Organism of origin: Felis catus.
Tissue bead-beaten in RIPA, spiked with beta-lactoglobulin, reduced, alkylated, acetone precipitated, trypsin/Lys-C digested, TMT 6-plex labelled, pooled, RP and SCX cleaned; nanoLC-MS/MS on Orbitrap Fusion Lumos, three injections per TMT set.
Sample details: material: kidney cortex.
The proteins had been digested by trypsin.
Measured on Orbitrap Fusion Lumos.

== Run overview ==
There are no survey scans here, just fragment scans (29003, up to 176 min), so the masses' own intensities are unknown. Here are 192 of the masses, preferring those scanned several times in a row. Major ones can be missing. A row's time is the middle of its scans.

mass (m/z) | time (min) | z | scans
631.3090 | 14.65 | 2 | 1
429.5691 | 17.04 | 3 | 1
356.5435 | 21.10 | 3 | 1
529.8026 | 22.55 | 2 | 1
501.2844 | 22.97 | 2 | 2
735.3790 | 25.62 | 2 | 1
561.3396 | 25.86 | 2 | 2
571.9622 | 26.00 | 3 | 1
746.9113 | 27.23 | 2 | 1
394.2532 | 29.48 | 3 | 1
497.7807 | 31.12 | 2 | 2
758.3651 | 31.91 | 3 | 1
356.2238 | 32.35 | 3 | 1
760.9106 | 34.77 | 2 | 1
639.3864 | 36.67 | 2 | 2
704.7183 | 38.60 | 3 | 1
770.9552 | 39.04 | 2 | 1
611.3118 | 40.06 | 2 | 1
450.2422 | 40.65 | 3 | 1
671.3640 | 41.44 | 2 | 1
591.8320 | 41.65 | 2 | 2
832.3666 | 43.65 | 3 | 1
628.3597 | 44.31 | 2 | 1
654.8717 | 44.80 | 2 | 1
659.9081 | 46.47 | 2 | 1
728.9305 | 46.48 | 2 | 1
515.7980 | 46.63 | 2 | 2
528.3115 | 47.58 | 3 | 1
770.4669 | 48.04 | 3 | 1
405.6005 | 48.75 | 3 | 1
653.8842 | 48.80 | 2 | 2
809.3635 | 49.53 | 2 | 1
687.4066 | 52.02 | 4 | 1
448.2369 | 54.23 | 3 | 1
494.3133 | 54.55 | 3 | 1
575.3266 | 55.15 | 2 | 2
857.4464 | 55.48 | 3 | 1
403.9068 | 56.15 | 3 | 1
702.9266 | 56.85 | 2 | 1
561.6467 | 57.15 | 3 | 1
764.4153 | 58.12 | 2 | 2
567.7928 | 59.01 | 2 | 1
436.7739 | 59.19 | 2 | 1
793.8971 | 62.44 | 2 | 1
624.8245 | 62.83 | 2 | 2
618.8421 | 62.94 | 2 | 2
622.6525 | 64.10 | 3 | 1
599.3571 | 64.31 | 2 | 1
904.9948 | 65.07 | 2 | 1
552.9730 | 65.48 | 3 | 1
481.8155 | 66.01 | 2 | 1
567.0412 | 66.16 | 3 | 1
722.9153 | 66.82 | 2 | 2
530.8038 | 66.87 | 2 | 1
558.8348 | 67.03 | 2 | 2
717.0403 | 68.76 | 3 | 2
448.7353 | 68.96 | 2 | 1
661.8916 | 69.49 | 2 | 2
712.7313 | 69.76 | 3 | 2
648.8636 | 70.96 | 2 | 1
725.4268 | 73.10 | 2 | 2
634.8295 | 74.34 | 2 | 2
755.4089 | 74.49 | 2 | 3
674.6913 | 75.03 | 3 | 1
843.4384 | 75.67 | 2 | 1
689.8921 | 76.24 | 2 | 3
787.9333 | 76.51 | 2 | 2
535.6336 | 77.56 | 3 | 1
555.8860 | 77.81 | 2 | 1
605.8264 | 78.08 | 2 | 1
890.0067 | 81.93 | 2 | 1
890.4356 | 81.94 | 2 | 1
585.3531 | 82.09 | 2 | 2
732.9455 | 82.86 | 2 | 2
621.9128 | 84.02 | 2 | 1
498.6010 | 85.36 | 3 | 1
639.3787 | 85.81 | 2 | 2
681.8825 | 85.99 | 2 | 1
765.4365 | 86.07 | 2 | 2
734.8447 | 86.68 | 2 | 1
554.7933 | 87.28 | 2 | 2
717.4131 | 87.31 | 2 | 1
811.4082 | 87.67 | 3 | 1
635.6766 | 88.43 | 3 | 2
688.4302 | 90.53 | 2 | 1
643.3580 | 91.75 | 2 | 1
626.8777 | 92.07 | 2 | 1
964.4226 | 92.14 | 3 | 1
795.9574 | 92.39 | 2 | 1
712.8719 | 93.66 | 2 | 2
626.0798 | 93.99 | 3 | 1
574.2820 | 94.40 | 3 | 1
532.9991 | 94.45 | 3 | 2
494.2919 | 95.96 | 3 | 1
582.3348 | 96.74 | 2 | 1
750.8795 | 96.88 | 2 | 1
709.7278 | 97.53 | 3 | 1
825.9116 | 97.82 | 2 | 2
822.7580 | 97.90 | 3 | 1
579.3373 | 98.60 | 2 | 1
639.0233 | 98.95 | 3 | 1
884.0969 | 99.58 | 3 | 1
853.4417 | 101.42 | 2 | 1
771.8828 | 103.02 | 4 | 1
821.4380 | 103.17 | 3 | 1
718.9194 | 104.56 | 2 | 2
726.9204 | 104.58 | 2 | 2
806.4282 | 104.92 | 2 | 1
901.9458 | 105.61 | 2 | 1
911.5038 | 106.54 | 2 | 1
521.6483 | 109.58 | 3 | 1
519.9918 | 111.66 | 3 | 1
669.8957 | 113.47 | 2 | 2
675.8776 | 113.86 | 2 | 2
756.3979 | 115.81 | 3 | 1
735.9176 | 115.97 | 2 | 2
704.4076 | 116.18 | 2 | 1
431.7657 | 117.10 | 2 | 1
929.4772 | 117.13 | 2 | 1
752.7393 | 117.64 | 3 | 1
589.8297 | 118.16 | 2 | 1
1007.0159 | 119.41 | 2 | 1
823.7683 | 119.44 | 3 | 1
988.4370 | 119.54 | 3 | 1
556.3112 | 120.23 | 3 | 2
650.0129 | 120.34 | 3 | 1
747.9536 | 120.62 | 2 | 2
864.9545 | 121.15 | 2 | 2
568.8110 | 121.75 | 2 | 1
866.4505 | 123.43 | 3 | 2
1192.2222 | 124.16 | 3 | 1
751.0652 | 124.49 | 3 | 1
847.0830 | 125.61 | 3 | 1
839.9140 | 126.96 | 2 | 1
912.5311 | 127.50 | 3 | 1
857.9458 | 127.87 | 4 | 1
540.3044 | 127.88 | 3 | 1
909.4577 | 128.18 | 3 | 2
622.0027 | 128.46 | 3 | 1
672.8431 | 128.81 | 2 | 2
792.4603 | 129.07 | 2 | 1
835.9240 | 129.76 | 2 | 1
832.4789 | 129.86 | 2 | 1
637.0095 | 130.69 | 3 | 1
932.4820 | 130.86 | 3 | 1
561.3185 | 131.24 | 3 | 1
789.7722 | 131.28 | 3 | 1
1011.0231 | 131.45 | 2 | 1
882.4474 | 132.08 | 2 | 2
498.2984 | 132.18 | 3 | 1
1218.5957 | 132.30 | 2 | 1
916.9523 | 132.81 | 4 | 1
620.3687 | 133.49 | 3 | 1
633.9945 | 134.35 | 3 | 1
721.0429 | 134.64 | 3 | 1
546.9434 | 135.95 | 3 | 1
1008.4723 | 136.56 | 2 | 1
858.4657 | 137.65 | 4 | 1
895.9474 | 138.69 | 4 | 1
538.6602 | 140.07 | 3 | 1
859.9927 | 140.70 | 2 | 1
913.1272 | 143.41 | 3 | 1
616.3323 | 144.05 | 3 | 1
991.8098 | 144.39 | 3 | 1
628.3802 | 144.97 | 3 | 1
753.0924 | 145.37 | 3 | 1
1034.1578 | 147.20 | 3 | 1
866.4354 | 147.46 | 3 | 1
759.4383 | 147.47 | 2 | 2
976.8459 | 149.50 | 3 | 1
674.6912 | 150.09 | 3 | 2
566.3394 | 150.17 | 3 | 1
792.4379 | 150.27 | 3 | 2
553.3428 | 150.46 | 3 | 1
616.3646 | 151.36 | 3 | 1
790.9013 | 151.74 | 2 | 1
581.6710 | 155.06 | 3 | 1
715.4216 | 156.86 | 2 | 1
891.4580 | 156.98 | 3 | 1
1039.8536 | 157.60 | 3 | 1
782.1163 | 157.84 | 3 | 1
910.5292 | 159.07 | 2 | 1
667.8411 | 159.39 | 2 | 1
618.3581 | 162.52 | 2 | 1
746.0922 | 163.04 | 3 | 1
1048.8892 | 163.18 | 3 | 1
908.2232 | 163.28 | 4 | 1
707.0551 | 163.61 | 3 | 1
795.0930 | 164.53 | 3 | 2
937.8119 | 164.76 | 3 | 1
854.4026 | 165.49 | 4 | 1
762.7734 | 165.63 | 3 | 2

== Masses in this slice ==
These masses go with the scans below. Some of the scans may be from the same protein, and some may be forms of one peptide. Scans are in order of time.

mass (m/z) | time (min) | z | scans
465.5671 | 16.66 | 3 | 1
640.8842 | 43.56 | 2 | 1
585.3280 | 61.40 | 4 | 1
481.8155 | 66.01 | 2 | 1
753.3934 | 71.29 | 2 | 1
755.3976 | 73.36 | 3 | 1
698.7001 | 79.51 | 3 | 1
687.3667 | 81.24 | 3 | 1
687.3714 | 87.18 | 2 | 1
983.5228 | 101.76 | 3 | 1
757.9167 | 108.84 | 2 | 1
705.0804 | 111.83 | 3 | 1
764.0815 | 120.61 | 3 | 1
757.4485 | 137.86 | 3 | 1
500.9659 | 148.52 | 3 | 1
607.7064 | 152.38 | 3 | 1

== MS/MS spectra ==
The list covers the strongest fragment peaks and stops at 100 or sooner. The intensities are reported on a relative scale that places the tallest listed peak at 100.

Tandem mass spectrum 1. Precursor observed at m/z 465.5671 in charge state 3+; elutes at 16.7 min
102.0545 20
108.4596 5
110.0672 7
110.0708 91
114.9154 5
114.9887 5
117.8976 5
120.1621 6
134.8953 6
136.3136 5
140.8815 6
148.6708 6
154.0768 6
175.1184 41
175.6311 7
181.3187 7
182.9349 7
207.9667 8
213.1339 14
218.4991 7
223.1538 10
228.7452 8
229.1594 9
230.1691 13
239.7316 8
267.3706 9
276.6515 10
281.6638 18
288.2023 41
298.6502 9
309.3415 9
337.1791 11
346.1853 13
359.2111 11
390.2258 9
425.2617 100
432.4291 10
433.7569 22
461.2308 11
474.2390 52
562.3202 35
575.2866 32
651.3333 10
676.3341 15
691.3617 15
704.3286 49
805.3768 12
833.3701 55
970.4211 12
Peak identities:
175.1184,y1
288.2023,y2
425.2617,y3
213.1339,y3++
562.3202,y4
281.6638,y4++
691.3617,y5
346.1853,y5++
461.2308,y7++
359.2111,b1
474.2390,b2
575.2866,b3
704.3286,b4
833.3701,b5
970.4211,b6
337.1791,y5-H2O++
676.3341,a4
805.3768,a5
102.0545,Imm-E
110.0708,Imm-H
230.1691,whole tag
Peptide call: (tmt)-EDTEEHHLR (almost certain)

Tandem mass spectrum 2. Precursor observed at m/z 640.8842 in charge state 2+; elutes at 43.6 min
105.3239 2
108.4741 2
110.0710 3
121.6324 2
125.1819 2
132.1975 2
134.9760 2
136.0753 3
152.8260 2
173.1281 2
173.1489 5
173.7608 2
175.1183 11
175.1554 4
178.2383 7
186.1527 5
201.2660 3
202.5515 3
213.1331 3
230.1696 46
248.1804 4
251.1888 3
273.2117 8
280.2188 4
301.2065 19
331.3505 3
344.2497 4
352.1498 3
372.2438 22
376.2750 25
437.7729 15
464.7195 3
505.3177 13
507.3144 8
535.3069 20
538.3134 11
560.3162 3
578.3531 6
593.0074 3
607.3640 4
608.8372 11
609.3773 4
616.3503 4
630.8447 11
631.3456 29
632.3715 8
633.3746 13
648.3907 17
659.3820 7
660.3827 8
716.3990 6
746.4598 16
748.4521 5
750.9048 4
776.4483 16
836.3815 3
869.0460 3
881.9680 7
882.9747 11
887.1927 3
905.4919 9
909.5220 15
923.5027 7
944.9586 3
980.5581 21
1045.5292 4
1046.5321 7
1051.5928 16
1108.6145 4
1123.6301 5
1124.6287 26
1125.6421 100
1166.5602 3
Peak identities:
376.2750,y1
505.3177,y2
633.3746,y3
746.4598,y4
909.5220,y5
980.5581,y6
301.2065,b1
372.2438,b2
535.3069,b3
648.3907,b4
776.4483,b5
905.4919,b6
616.3503,y3-NH3
273.2117,a1
344.2497,a2
507.3144,a3
748.4521,a5
632.3715,prec-NH3++
136.0753,Imm-Y
230.1696,whole tag
Peptide call: (tmt)-AAYLQEK(tmt) (almost certain)

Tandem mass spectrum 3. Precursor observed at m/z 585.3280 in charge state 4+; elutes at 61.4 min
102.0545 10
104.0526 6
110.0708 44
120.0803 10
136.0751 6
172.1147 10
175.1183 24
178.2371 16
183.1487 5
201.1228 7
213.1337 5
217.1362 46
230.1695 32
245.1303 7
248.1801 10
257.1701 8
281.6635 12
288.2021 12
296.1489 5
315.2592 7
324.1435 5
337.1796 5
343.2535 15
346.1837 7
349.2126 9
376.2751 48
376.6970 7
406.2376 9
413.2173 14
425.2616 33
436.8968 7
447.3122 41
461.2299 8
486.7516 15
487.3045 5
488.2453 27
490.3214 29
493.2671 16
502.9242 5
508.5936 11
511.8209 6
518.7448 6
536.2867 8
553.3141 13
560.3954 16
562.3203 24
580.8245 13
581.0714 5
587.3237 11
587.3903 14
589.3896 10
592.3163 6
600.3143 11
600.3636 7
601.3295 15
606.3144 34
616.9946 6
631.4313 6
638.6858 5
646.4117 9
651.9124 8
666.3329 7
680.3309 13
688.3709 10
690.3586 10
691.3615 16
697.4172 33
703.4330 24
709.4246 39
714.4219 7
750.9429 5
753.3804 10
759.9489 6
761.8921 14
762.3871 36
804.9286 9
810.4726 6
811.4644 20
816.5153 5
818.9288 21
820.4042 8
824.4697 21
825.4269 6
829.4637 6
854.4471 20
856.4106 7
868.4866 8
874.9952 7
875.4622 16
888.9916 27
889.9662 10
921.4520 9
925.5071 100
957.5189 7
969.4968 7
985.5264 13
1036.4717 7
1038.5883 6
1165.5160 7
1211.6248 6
Peak identities:
175.1183,y1
288.2021,y2
425.2616,y3
213.1337,y3++
562.3203,y4
281.6635,y4++
691.3615,y5
346.1837,y5++
820.4042,y6
921.4520,y7
461.2299,y7++
1036.4717,y8
518.7448,y8++
1165.5160,y9
761.8921,y10++
875.4622,y13++
616.9946,y14+++
343.2535,b1
490.3214,b2
589.3896,b3
646.4117,b4
703.4330,b5
816.5153,b6
587.3903,b7++
651.9124,b8++
709.4246,b9++
759.9489,b10++
824.4697,b11++
888.9916,b12++
957.5189,b13++
638.6858,b13+++
337.1796,y5-H2O++
753.3804,y10-NH3++
750.9429,b10-H2O++
315.2592,a1
580.8245,prec-H2O++++
581.0714,prec-NH3++++
102.0545,Imm-E
110.0708,Imm-H
120.0803,Imm-F
230.1695,whole tag
Peptide call: (tmt)-LFVGGIK(tmt)EDTEEHHLR (about even) / (tmt)-IFVGGIK(tmt)EDTEEHHLR (about even)

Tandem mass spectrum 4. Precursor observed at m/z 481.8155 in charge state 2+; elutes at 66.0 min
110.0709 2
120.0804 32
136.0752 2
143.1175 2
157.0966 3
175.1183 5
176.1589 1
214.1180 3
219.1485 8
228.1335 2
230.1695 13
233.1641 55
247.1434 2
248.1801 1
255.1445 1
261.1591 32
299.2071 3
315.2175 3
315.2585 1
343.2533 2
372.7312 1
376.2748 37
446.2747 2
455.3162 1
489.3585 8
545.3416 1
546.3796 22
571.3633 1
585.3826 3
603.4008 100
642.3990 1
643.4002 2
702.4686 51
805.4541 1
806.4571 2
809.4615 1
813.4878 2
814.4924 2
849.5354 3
Peak identities:
376.2748,y1
489.3585,y2
546.3796,y3
603.4008,y4
702.4686,y5
849.5354,y6
261.1591,b2
233.1641,a2
157.0966,internal-VG
214.1180,internal-VGG
219.1485,internal-FV-CO
228.1335,internal-GGI
247.1434,internal-FV
120.0804,Imm-F
230.1695,whole tag
Peptide call: LFVGGIK(tmt) (more likely than not) / IFVGGIK(tmt) (less likely)

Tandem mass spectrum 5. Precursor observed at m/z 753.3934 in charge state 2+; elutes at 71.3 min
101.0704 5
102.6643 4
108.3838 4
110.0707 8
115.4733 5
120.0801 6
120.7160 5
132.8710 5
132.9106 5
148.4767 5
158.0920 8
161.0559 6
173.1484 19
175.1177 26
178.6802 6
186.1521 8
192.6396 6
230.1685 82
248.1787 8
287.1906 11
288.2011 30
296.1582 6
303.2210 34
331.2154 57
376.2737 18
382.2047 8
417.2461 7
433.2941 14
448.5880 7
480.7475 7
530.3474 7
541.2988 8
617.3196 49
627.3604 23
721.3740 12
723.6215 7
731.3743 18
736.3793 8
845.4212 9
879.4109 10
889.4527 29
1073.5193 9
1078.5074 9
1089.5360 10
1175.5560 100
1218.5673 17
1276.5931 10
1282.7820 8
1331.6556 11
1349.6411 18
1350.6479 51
Peak identities:
175.1177,y1
288.2011,y2
417.2461,y3
617.3196,y5
879.4109,y7
1078.5074,y9
1175.5560,y10
331.2154,b1
627.3604,b4
889.4527,b6
1089.5360,b8
1218.5673,b9
1331.6556,b10
158.0920,y1-NH3
303.2210,a1
101.0704,Imm-Q
120.0801,Imm-F
230.1685,whole tag
Peptide call: (tmt)-TPAQFDAEELR (almost certain)

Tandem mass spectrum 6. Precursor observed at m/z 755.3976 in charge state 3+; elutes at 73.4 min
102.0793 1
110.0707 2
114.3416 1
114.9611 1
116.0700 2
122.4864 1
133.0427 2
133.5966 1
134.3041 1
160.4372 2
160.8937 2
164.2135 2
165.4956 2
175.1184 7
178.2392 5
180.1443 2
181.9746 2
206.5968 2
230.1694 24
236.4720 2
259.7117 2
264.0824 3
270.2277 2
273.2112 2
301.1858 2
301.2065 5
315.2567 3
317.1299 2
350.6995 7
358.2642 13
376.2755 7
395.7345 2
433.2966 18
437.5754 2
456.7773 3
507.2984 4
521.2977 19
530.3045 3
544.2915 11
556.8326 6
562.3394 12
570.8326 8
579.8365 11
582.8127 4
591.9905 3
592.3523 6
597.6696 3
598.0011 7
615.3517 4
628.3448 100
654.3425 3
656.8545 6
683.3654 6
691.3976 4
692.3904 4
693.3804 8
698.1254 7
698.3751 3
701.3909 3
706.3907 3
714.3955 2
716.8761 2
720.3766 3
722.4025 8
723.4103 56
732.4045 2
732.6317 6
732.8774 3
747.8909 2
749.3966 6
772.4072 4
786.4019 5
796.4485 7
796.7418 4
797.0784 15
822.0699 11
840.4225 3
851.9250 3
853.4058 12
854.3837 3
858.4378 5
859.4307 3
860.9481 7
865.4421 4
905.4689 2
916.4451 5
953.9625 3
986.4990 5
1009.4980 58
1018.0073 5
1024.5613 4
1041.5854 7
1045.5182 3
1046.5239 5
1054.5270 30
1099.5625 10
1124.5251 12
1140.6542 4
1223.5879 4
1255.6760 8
Peak identities:
376.2755,y1
433.2966,y2
562.3394,y3
693.3804,y4
853.4058,y5
1009.4980,y7
1124.5251,y8
1223.5879,y9
860.9481,y13++
301.2065,b1
544.2915,b3
350.6995,b4++
456.7773,b6++
1041.5854,b7
521.2977,b7++
1140.6542,b8
570.8326,b8++
1255.6760,b9
628.3448,b9++
656.8545,b10++
706.3907,b11++
786.4019,b12++
851.9250,b13++
916.4451,b14++
358.2642,y1-H2O
683.3654,b4-NH3
796.4485,b5-NH3
1024.5613,b7-NH3
273.2112,a1
749.3966,prec-H2O+++
317.1299,internal-GVC(cam)
133.0427,Imm-C(cam)
230.1694,whole tag
Peptide call: (tmt)-AQDRIVEVN(deam)GVC(cam)MEGK(tmt) (almost certain)

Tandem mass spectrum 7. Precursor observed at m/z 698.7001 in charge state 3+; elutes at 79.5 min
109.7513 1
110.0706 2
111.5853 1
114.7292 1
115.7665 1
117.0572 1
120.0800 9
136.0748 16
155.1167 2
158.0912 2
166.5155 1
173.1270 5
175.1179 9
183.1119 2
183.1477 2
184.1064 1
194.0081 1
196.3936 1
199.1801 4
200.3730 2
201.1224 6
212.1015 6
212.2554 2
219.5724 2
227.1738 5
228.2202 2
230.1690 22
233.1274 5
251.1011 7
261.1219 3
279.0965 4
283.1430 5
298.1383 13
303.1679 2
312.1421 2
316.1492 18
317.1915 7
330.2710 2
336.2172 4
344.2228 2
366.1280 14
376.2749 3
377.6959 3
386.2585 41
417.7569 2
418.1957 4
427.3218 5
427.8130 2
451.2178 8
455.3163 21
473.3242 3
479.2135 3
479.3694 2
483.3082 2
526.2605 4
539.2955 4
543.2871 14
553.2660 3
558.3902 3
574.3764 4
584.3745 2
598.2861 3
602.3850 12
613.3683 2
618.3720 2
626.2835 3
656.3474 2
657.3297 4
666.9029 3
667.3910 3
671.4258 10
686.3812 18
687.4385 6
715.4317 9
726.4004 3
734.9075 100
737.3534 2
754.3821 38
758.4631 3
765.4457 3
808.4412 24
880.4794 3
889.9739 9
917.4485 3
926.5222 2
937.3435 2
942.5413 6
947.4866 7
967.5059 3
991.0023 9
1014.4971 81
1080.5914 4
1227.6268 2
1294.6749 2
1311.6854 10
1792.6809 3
Peak identities: nothing assigned
Peptide call: unassigned

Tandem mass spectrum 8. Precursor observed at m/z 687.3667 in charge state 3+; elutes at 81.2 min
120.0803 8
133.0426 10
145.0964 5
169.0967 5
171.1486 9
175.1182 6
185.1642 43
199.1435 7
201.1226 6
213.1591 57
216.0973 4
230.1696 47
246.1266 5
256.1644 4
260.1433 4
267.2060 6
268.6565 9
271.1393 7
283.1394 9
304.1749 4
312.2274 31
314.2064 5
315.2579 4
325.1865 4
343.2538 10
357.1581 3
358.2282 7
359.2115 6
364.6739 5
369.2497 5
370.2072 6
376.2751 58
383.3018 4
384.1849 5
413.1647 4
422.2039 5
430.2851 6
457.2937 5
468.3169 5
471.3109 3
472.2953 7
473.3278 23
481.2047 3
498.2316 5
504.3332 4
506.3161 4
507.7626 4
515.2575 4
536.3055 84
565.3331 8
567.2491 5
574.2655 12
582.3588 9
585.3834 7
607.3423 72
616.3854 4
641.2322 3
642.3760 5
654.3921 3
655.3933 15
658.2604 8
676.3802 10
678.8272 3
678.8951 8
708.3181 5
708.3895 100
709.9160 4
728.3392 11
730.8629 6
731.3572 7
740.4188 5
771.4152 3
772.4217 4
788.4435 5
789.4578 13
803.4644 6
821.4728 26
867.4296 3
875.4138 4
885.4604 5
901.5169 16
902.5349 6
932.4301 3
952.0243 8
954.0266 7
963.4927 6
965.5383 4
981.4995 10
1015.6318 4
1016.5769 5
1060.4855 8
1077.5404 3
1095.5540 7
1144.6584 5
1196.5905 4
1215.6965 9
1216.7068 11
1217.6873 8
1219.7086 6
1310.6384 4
Peak identities:
376.2751,y1
536.3055,y2
268.6565,y2++
607.3423,y3
304.1749,y3++
708.3895,y4
821.4728,y5
981.4995,y6
1095.5540,y7
1196.5905,y8
1310.6384,y9
213.1591,b2
312.2274,b3
468.3169,b5
582.3588,b6
965.5383,b10
260.1433,y2-NH3++
803.4644,y5-H2O
963.4927,y6-H2O
1077.5404,y7-H2O
730.8629,y11-H2O++
731.3572,y11-NH3++
565.3331,b6-NH3
185.1642,a2
169.0967,internal-PA
171.1486,internal-VV-CO
199.1435,internal-VV
216.0973,internal-NT
256.1644,internal-VVG
271.1393,internal-VGN
283.1394,internal-NPA
369.2497,internal-IVVG
370.2072,internal-VVGN
384.1849,internal-PANT
498.2316,internal-PANTN
658.2604,internal-PANTNC(cam)
133.0426,Imm-C(cam)
230.1696,whole tag
Peptide call: VIVVGNPANTNC(cam)LTAC(cam)K(tmt) (almost certain)

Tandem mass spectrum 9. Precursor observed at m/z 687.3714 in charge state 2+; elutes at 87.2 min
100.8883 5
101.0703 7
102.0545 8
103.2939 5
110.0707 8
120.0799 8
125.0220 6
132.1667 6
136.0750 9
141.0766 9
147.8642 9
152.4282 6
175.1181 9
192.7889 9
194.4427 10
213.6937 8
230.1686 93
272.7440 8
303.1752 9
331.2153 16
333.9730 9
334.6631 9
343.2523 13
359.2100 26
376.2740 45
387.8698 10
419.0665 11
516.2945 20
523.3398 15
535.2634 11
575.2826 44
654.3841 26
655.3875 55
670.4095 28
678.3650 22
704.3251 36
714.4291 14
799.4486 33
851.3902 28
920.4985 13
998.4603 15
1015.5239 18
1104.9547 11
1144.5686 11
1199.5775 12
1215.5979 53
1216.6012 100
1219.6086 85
Peak identities:
376.2740,y1
523.3398,y2
670.4095,y3
799.4486,y4
1015.5239,y6
359.2100,b1
575.2826,b3
704.3251,b4
851.3902,b5
998.4603,b6
331.2153,a1
678.3650,prec-H2O++
102.0545,Imm-E
120.0799,Imm-F
230.1686,whole tag
Peptide call: (tmt)-ETDEFFK(tmt) (almost certain)

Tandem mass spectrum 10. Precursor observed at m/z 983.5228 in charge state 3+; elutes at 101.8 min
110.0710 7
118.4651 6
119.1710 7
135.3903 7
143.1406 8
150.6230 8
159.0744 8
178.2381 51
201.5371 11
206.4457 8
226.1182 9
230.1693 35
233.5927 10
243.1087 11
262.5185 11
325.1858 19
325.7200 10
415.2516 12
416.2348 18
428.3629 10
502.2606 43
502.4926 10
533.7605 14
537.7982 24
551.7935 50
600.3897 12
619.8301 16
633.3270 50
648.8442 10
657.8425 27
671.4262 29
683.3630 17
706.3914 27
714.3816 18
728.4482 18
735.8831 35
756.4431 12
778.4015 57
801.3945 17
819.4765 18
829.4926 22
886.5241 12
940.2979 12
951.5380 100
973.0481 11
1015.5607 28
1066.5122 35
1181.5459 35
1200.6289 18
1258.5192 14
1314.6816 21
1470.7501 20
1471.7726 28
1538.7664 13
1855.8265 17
Peak identities: nothing assigned
Peptide call: none found

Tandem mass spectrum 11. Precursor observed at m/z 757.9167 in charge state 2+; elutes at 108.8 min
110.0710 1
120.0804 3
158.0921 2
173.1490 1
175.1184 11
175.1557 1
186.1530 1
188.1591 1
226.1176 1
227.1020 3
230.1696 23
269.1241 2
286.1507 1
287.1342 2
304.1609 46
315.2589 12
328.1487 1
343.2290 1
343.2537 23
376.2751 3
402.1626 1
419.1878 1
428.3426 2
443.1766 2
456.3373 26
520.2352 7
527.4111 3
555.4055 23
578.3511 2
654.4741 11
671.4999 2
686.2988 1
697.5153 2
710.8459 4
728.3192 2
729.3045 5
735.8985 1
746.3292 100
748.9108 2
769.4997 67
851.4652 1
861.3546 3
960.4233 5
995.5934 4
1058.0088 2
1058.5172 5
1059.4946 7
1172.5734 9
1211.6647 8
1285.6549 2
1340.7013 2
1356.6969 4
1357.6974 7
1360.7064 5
Peak identities:
175.1184,y1
304.1609,y2
419.1878,y3
520.2352,y4
746.3292,y6
861.3546,y7
960.4233,y8
1059.4946,y9
1172.5734,y10
343.2537,b1
456.3373,b2
555.4055,b3
654.4741,b4
769.4997,b5
995.5934,b7
1211.6647,b9
1340.7013,b10
158.0921,y1-NH3
286.1507,y2-H2O
287.1342,y2-NH3
402.1626,y3-NH3
728.3192,y6-H2O
729.3045,y6-NH3
315.2589,a1
428.3426,a2
527.4111,a3
748.9108,prec-H2O++
227.1020,internal-PE
328.1487,internal-PET
443.1766,internal-DPET
230.1696,whole tag
Peptide call: (tmt)-LLVVDPETDER (almost certain)

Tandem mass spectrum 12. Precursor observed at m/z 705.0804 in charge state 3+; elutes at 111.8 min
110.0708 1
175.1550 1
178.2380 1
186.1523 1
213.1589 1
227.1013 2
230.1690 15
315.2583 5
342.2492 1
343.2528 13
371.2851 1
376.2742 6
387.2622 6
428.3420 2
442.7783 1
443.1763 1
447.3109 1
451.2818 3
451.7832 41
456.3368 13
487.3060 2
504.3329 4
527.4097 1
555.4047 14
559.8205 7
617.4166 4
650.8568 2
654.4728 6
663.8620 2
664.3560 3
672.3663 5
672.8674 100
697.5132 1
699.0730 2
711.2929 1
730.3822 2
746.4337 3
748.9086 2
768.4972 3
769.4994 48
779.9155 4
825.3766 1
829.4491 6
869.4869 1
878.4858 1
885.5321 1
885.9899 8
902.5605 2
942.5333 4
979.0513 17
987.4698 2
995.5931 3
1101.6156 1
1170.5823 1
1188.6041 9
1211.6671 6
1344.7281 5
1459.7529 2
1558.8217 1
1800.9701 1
Compared with scan 11, this peptide measures about 598.40 Da heavier. The peaks in common include scan 11's b1, b2, b3, b4, b5, b7 and b9. Moved by the same mass: that scan's y2 to 902.5605 (y5 here), y6 to 1344.7281 (y9 here), y7 to 1459.7529 (y10 here), y8 to 1558.8217 (y11 here).
Peak identities:
376.2742,y1
504.3329,y2
617.4166,y3
387.2622,y4++
902.5605,y5
451.7832,y5++
559.8205,y7++
1344.7281,y9
672.8674,y9++
1459.7529,y10
730.3822,y10++
1558.8217,y11
779.9155,y11++
829.4491,y12++
885.9899,y13++
343.2528,b1
456.3368,b2
555.4047,b3
654.4728,b4
769.4994,b5
995.5931,b7
1211.6671,b9
748.9086,b11++
869.4869,b13++
487.3060,y2-NH3
885.5321,y5-NH3
442.7783,y5-H2O++
1101.6156,y7-NH3
663.8620,y9-H2O++
664.3560,y9-NH3++
315.2583,a1
428.3420,a2
527.4097,a3
699.0730,prec-H2O+++
213.1589,internal-LV
227.1013,internal-PE
443.1763,internal-DPET
230.1690,whole tag
Peptide call: (tmt)-LLVVDPETDERLQK(tmt) (almost certain)

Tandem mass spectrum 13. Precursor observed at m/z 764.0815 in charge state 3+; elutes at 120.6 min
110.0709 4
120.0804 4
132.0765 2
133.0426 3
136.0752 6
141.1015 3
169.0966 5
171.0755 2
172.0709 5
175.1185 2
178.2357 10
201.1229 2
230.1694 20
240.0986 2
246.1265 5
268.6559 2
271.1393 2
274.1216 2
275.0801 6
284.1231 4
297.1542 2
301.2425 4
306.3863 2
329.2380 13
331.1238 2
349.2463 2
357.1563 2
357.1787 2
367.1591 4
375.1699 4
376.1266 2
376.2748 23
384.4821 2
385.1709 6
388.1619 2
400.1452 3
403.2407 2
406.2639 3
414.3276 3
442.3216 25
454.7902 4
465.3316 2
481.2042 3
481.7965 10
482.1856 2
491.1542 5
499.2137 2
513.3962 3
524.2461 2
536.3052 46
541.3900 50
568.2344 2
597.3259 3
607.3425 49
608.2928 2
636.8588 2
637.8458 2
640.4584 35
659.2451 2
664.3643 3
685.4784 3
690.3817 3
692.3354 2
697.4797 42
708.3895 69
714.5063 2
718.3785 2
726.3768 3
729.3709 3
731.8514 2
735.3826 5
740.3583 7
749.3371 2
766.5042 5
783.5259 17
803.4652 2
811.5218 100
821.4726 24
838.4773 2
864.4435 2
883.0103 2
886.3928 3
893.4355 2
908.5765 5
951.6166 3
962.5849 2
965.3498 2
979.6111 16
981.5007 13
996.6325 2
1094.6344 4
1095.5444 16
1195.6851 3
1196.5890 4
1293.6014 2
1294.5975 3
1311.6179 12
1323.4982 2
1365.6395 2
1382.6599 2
Against scan 8, this peptide measures about 230.14 Da heavier. Shared peaks include that scan's y2, y2++, y3, y4, y5, y6, y7 and y8. Shifted by that mass: scan 8's b10 to 1195.6851.
Peak identities:
376.2748,y1
536.3052,y2
268.6559,y2++
607.3425,y3
708.3895,y4
821.4726,y5
981.5007,y6
1095.5444,y7
1196.5890,y8
1311.6179,y9
1382.6599,y10
740.3583,y11++
329.2380,b1
442.3216,b2
541.3900,b3
640.4584,b4
697.4797,b5
811.5218,b6
908.5765,b7
979.6111,b8
1094.6344,b9
1195.6851,b10
690.3817,y4-H2O
803.4652,y5-H2O
1293.6014,y9-H2O
1294.5975,y9-NH3
1365.6395,y10-NH3
731.8514,y11-NH3++
962.5849,b8-NH3
301.2425,a1
414.3276,a2
513.3962,a3
783.5259,a6
951.6166,a8
141.1015,internal-PA-CO
169.0966,internal-PA
172.0709,internal-GN
246.1265,internal-C(cam)L-CO
271.1393,internal-VGN
274.1216,internal-C(cam)L
275.0801,internal-NC(cam)
284.1231,internal-PAN(deam)
331.1238,internal-N(deam)TN
357.1563,internal-C(cam)LT-H2O
375.1699,internal-C(cam)LT
376.1266,internal-TNC(cam)
385.1709,internal-PAN(deam)T
388.1619,internal-NC(cam)L
491.1542,internal-N(deam)TNC(cam)
499.2137,internal-PAN(deam)TN
659.2451,internal-PAN(deam)TNC(cam)
133.0426,Imm-C(cam)
230.1694,whole tag
Peptide call: (tmt)-VIVVGNPAN(deam)TNC(cam)LTAC(cam)K(tmt) (almost certain)

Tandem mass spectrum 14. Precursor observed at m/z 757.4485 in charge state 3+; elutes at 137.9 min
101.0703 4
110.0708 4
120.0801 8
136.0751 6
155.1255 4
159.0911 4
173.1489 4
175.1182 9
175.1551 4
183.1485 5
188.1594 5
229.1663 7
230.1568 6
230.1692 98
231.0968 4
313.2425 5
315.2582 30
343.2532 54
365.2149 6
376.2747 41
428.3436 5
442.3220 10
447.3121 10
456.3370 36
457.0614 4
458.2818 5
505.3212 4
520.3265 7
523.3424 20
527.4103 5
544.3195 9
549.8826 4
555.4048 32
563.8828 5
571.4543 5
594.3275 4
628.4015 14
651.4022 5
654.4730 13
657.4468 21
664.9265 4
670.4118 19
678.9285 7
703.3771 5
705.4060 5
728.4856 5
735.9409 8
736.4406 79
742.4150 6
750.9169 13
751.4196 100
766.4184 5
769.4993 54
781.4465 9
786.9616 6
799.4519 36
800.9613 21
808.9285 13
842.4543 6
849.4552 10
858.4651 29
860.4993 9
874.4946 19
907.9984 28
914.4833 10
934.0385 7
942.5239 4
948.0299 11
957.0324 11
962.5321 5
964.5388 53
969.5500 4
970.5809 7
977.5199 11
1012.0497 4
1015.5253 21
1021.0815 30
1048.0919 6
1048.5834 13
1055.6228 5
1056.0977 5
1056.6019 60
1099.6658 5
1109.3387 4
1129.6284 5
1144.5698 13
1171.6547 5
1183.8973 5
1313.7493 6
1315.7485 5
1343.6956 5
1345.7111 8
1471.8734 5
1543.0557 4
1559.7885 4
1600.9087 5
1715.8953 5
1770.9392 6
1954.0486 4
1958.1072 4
Compared with scan 9, this peptide measures about 896.60 Da heavier. The peaks in common include scan 9's y1, y2, y3, y4 and y6. Shifted by that mass: that scan's b3 to 1471.8734 (b9 here), b4 to 1600.9087 (b10 here).
Peak identities:
376.2747,y1
523.3424,y2
670.4118,y3
799.4519,y4
914.4833,y5
1015.5253,y6
1144.5698,y7
751.4196,y8++
808.9285,y9++
858.4651,y10++
907.9984,y11++
964.5388,y12++
343.2532,b1
456.3370,b2
555.4048,b3
654.4730,b4
769.4993,b5
563.8828,b6++
628.4015,b7++
678.9285,b8++
1471.8734,b9
736.4406,b9++
1600.9087,b10
800.9613,b10++
874.4946,b11++
948.0299,b12++
781.4465,y4-H2O
742.4150,y8-H2O++
849.4552,y10-H2O++
315.2582,a1
428.3436,a2
527.4103,a3
231.0968,internal-ET
703.3771,internal-DK(tmt)ET
120.0801,Imm-F
230.1692,whole tag
Peptide call: (tmt)-LLVVDK(tmt)ETDEFFK(tmt) (almost certain)

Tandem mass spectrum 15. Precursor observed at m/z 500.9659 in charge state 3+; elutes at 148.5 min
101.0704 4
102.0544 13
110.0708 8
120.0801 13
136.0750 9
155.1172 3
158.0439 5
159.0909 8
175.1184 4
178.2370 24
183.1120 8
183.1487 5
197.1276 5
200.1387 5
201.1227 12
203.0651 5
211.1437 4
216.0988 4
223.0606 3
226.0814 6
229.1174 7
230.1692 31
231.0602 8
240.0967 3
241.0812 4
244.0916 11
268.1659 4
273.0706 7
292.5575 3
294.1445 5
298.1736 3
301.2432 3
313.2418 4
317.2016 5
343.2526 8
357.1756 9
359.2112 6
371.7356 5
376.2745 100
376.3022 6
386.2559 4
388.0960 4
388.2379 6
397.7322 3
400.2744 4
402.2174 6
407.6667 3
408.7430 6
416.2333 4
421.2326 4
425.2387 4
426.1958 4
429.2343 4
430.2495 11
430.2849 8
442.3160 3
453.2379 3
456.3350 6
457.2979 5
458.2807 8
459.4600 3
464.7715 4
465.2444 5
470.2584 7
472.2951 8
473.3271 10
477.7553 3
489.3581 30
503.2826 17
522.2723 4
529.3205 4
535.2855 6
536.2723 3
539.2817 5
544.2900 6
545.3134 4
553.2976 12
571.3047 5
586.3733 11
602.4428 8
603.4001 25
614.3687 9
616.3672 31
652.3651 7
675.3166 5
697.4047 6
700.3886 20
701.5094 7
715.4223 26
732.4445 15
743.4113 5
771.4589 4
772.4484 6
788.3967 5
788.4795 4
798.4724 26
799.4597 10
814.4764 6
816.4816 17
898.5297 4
Peak identities:
376.2745,y1
489.3581,y2
603.4001,y3
732.4445,y4
458.2807,y10+++
244.0916,b2
357.1756,b3
470.2584,b4
571.3047,b5
586.3733,y3-NH3
715.4223,y4-NH3
814.4764,y5-NH3
226.0814,b2-H2O
553.2976,b5-H2O
652.3651,b6-H2O
101.0704,a1
216.0988,a2
429.2343,internal-TVVE
102.0544,Imm-E
230.1692,whole tag
Peptide call: QDLLTVVENLK(tmt) (almost certain)

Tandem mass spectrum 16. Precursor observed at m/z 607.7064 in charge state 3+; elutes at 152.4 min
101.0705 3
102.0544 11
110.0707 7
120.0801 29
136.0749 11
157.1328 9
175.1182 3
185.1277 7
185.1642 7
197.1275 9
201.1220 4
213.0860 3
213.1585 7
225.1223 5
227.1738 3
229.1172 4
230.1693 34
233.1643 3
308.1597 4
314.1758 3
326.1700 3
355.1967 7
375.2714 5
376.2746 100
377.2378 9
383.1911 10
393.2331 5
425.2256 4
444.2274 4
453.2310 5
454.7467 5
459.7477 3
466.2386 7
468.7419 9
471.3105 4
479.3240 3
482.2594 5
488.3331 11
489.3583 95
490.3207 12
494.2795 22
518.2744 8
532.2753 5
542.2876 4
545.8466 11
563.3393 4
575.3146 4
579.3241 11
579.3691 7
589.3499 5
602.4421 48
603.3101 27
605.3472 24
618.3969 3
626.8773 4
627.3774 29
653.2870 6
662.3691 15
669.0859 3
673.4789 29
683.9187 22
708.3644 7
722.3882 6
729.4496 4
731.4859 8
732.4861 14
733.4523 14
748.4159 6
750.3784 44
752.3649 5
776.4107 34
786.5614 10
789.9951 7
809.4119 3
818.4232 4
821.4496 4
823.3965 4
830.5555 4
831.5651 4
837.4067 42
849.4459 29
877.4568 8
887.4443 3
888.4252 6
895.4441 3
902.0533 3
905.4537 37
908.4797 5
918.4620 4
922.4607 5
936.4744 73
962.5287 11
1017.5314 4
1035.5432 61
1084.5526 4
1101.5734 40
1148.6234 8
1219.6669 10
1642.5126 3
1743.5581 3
Peak identities:
376.2746,y1
489.3583,y2
602.4421,y3
673.4789,y4
786.5614,y5
185.1277,b2
466.2386,b5
579.3241,b6
708.3644,b7
837.4067,b8
936.4744,b9
468.7419,b9++
1035.5432,b10
518.2744,b10++
1148.6234,b11
1219.6669,b12
918.4620,b9-H2O
1017.5314,b10-H2O
157.1328,a2
809.4119,a8
908.4797,a9
185.1642,internal-VL-CO
201.1220,internal-LS
213.1585,internal-VL
227.1738,internal-LL
229.1172,internal-EV
102.0544,Imm-E
110.0707,Imm-H
230.1693,whole tag
Peptide call: ALSGHLEEVVLALLK(tmt) (almost certain)

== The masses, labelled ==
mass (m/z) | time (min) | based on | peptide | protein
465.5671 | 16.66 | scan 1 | (tmt)-EDTEEHHLR | HNRNPA2B1
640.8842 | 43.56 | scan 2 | (tmt)-AAYLQEK(tmt) | ANXA1
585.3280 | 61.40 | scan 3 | (tmt)-LFVGGIK(tmt)EDTEEHHLR (I or L uncertain) | HNRNPA2B1
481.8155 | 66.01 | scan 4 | LFVGGIK(tmt) (I or L uncertain) | HNRNPA2B1
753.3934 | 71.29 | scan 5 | (tmt)-TPAQFDAEELR | ANXA1
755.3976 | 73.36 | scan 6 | (tmt)-AQDRIVEVN(deam)GVC(cam)MEGK(tmt) | SLC9A3R1
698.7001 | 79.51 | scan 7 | unassigned | -
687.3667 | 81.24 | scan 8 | VIVVGNPANTNC(cam)LTAC(cam)K(tmt) | MDH1
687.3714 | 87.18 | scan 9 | (tmt)-ETDEFFK(tmt) | SLC9A3R1
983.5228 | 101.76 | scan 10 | unassigned | -
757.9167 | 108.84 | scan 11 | (tmt)-LLVVDPETDER | SLC9A3R1
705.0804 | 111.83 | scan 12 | (tmt)-LLVVDPETDERLQK(tmt) | SLC9A3R1
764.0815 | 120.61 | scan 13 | (tmt)-VIVVGNPAN(deam)TNC(cam)LTAC(cam)K(tmt) | MDH1
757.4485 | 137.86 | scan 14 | (tmt)-LLVVDK(tmt)ETDEFFK(tmt) | SLC9A3R1
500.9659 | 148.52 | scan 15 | QDLLTVVENLK(tmt) | SERPING1
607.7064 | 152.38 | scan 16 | ALSGHLEEVVLALLK(tmt) | ANXA1

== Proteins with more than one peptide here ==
- Scans 1, 3 and 4: 3 peptides of Heterogeneous nuclear ribonucleoproteins A2/B1 (HNRNPA2B1, A0ABI7XMU6). These scans cover residues 160-175 of its 399 residues.
- Scans 2, 5 and 16: 3 peptides of Annexin (ANXA1, A0ABI7YAP7). These scans cover residues 101-107 and 118-143 of its 364 residues.
- Scans 6, 9, 11, 12 and 14: 5 peptides of Na(+)/H(+) exchange regulatory cofactor NHE-RF (SLC9A3R1, A0ABI8AF27). These scans cover residues 88-101, 202-217 and 235-247 of its 366 residues.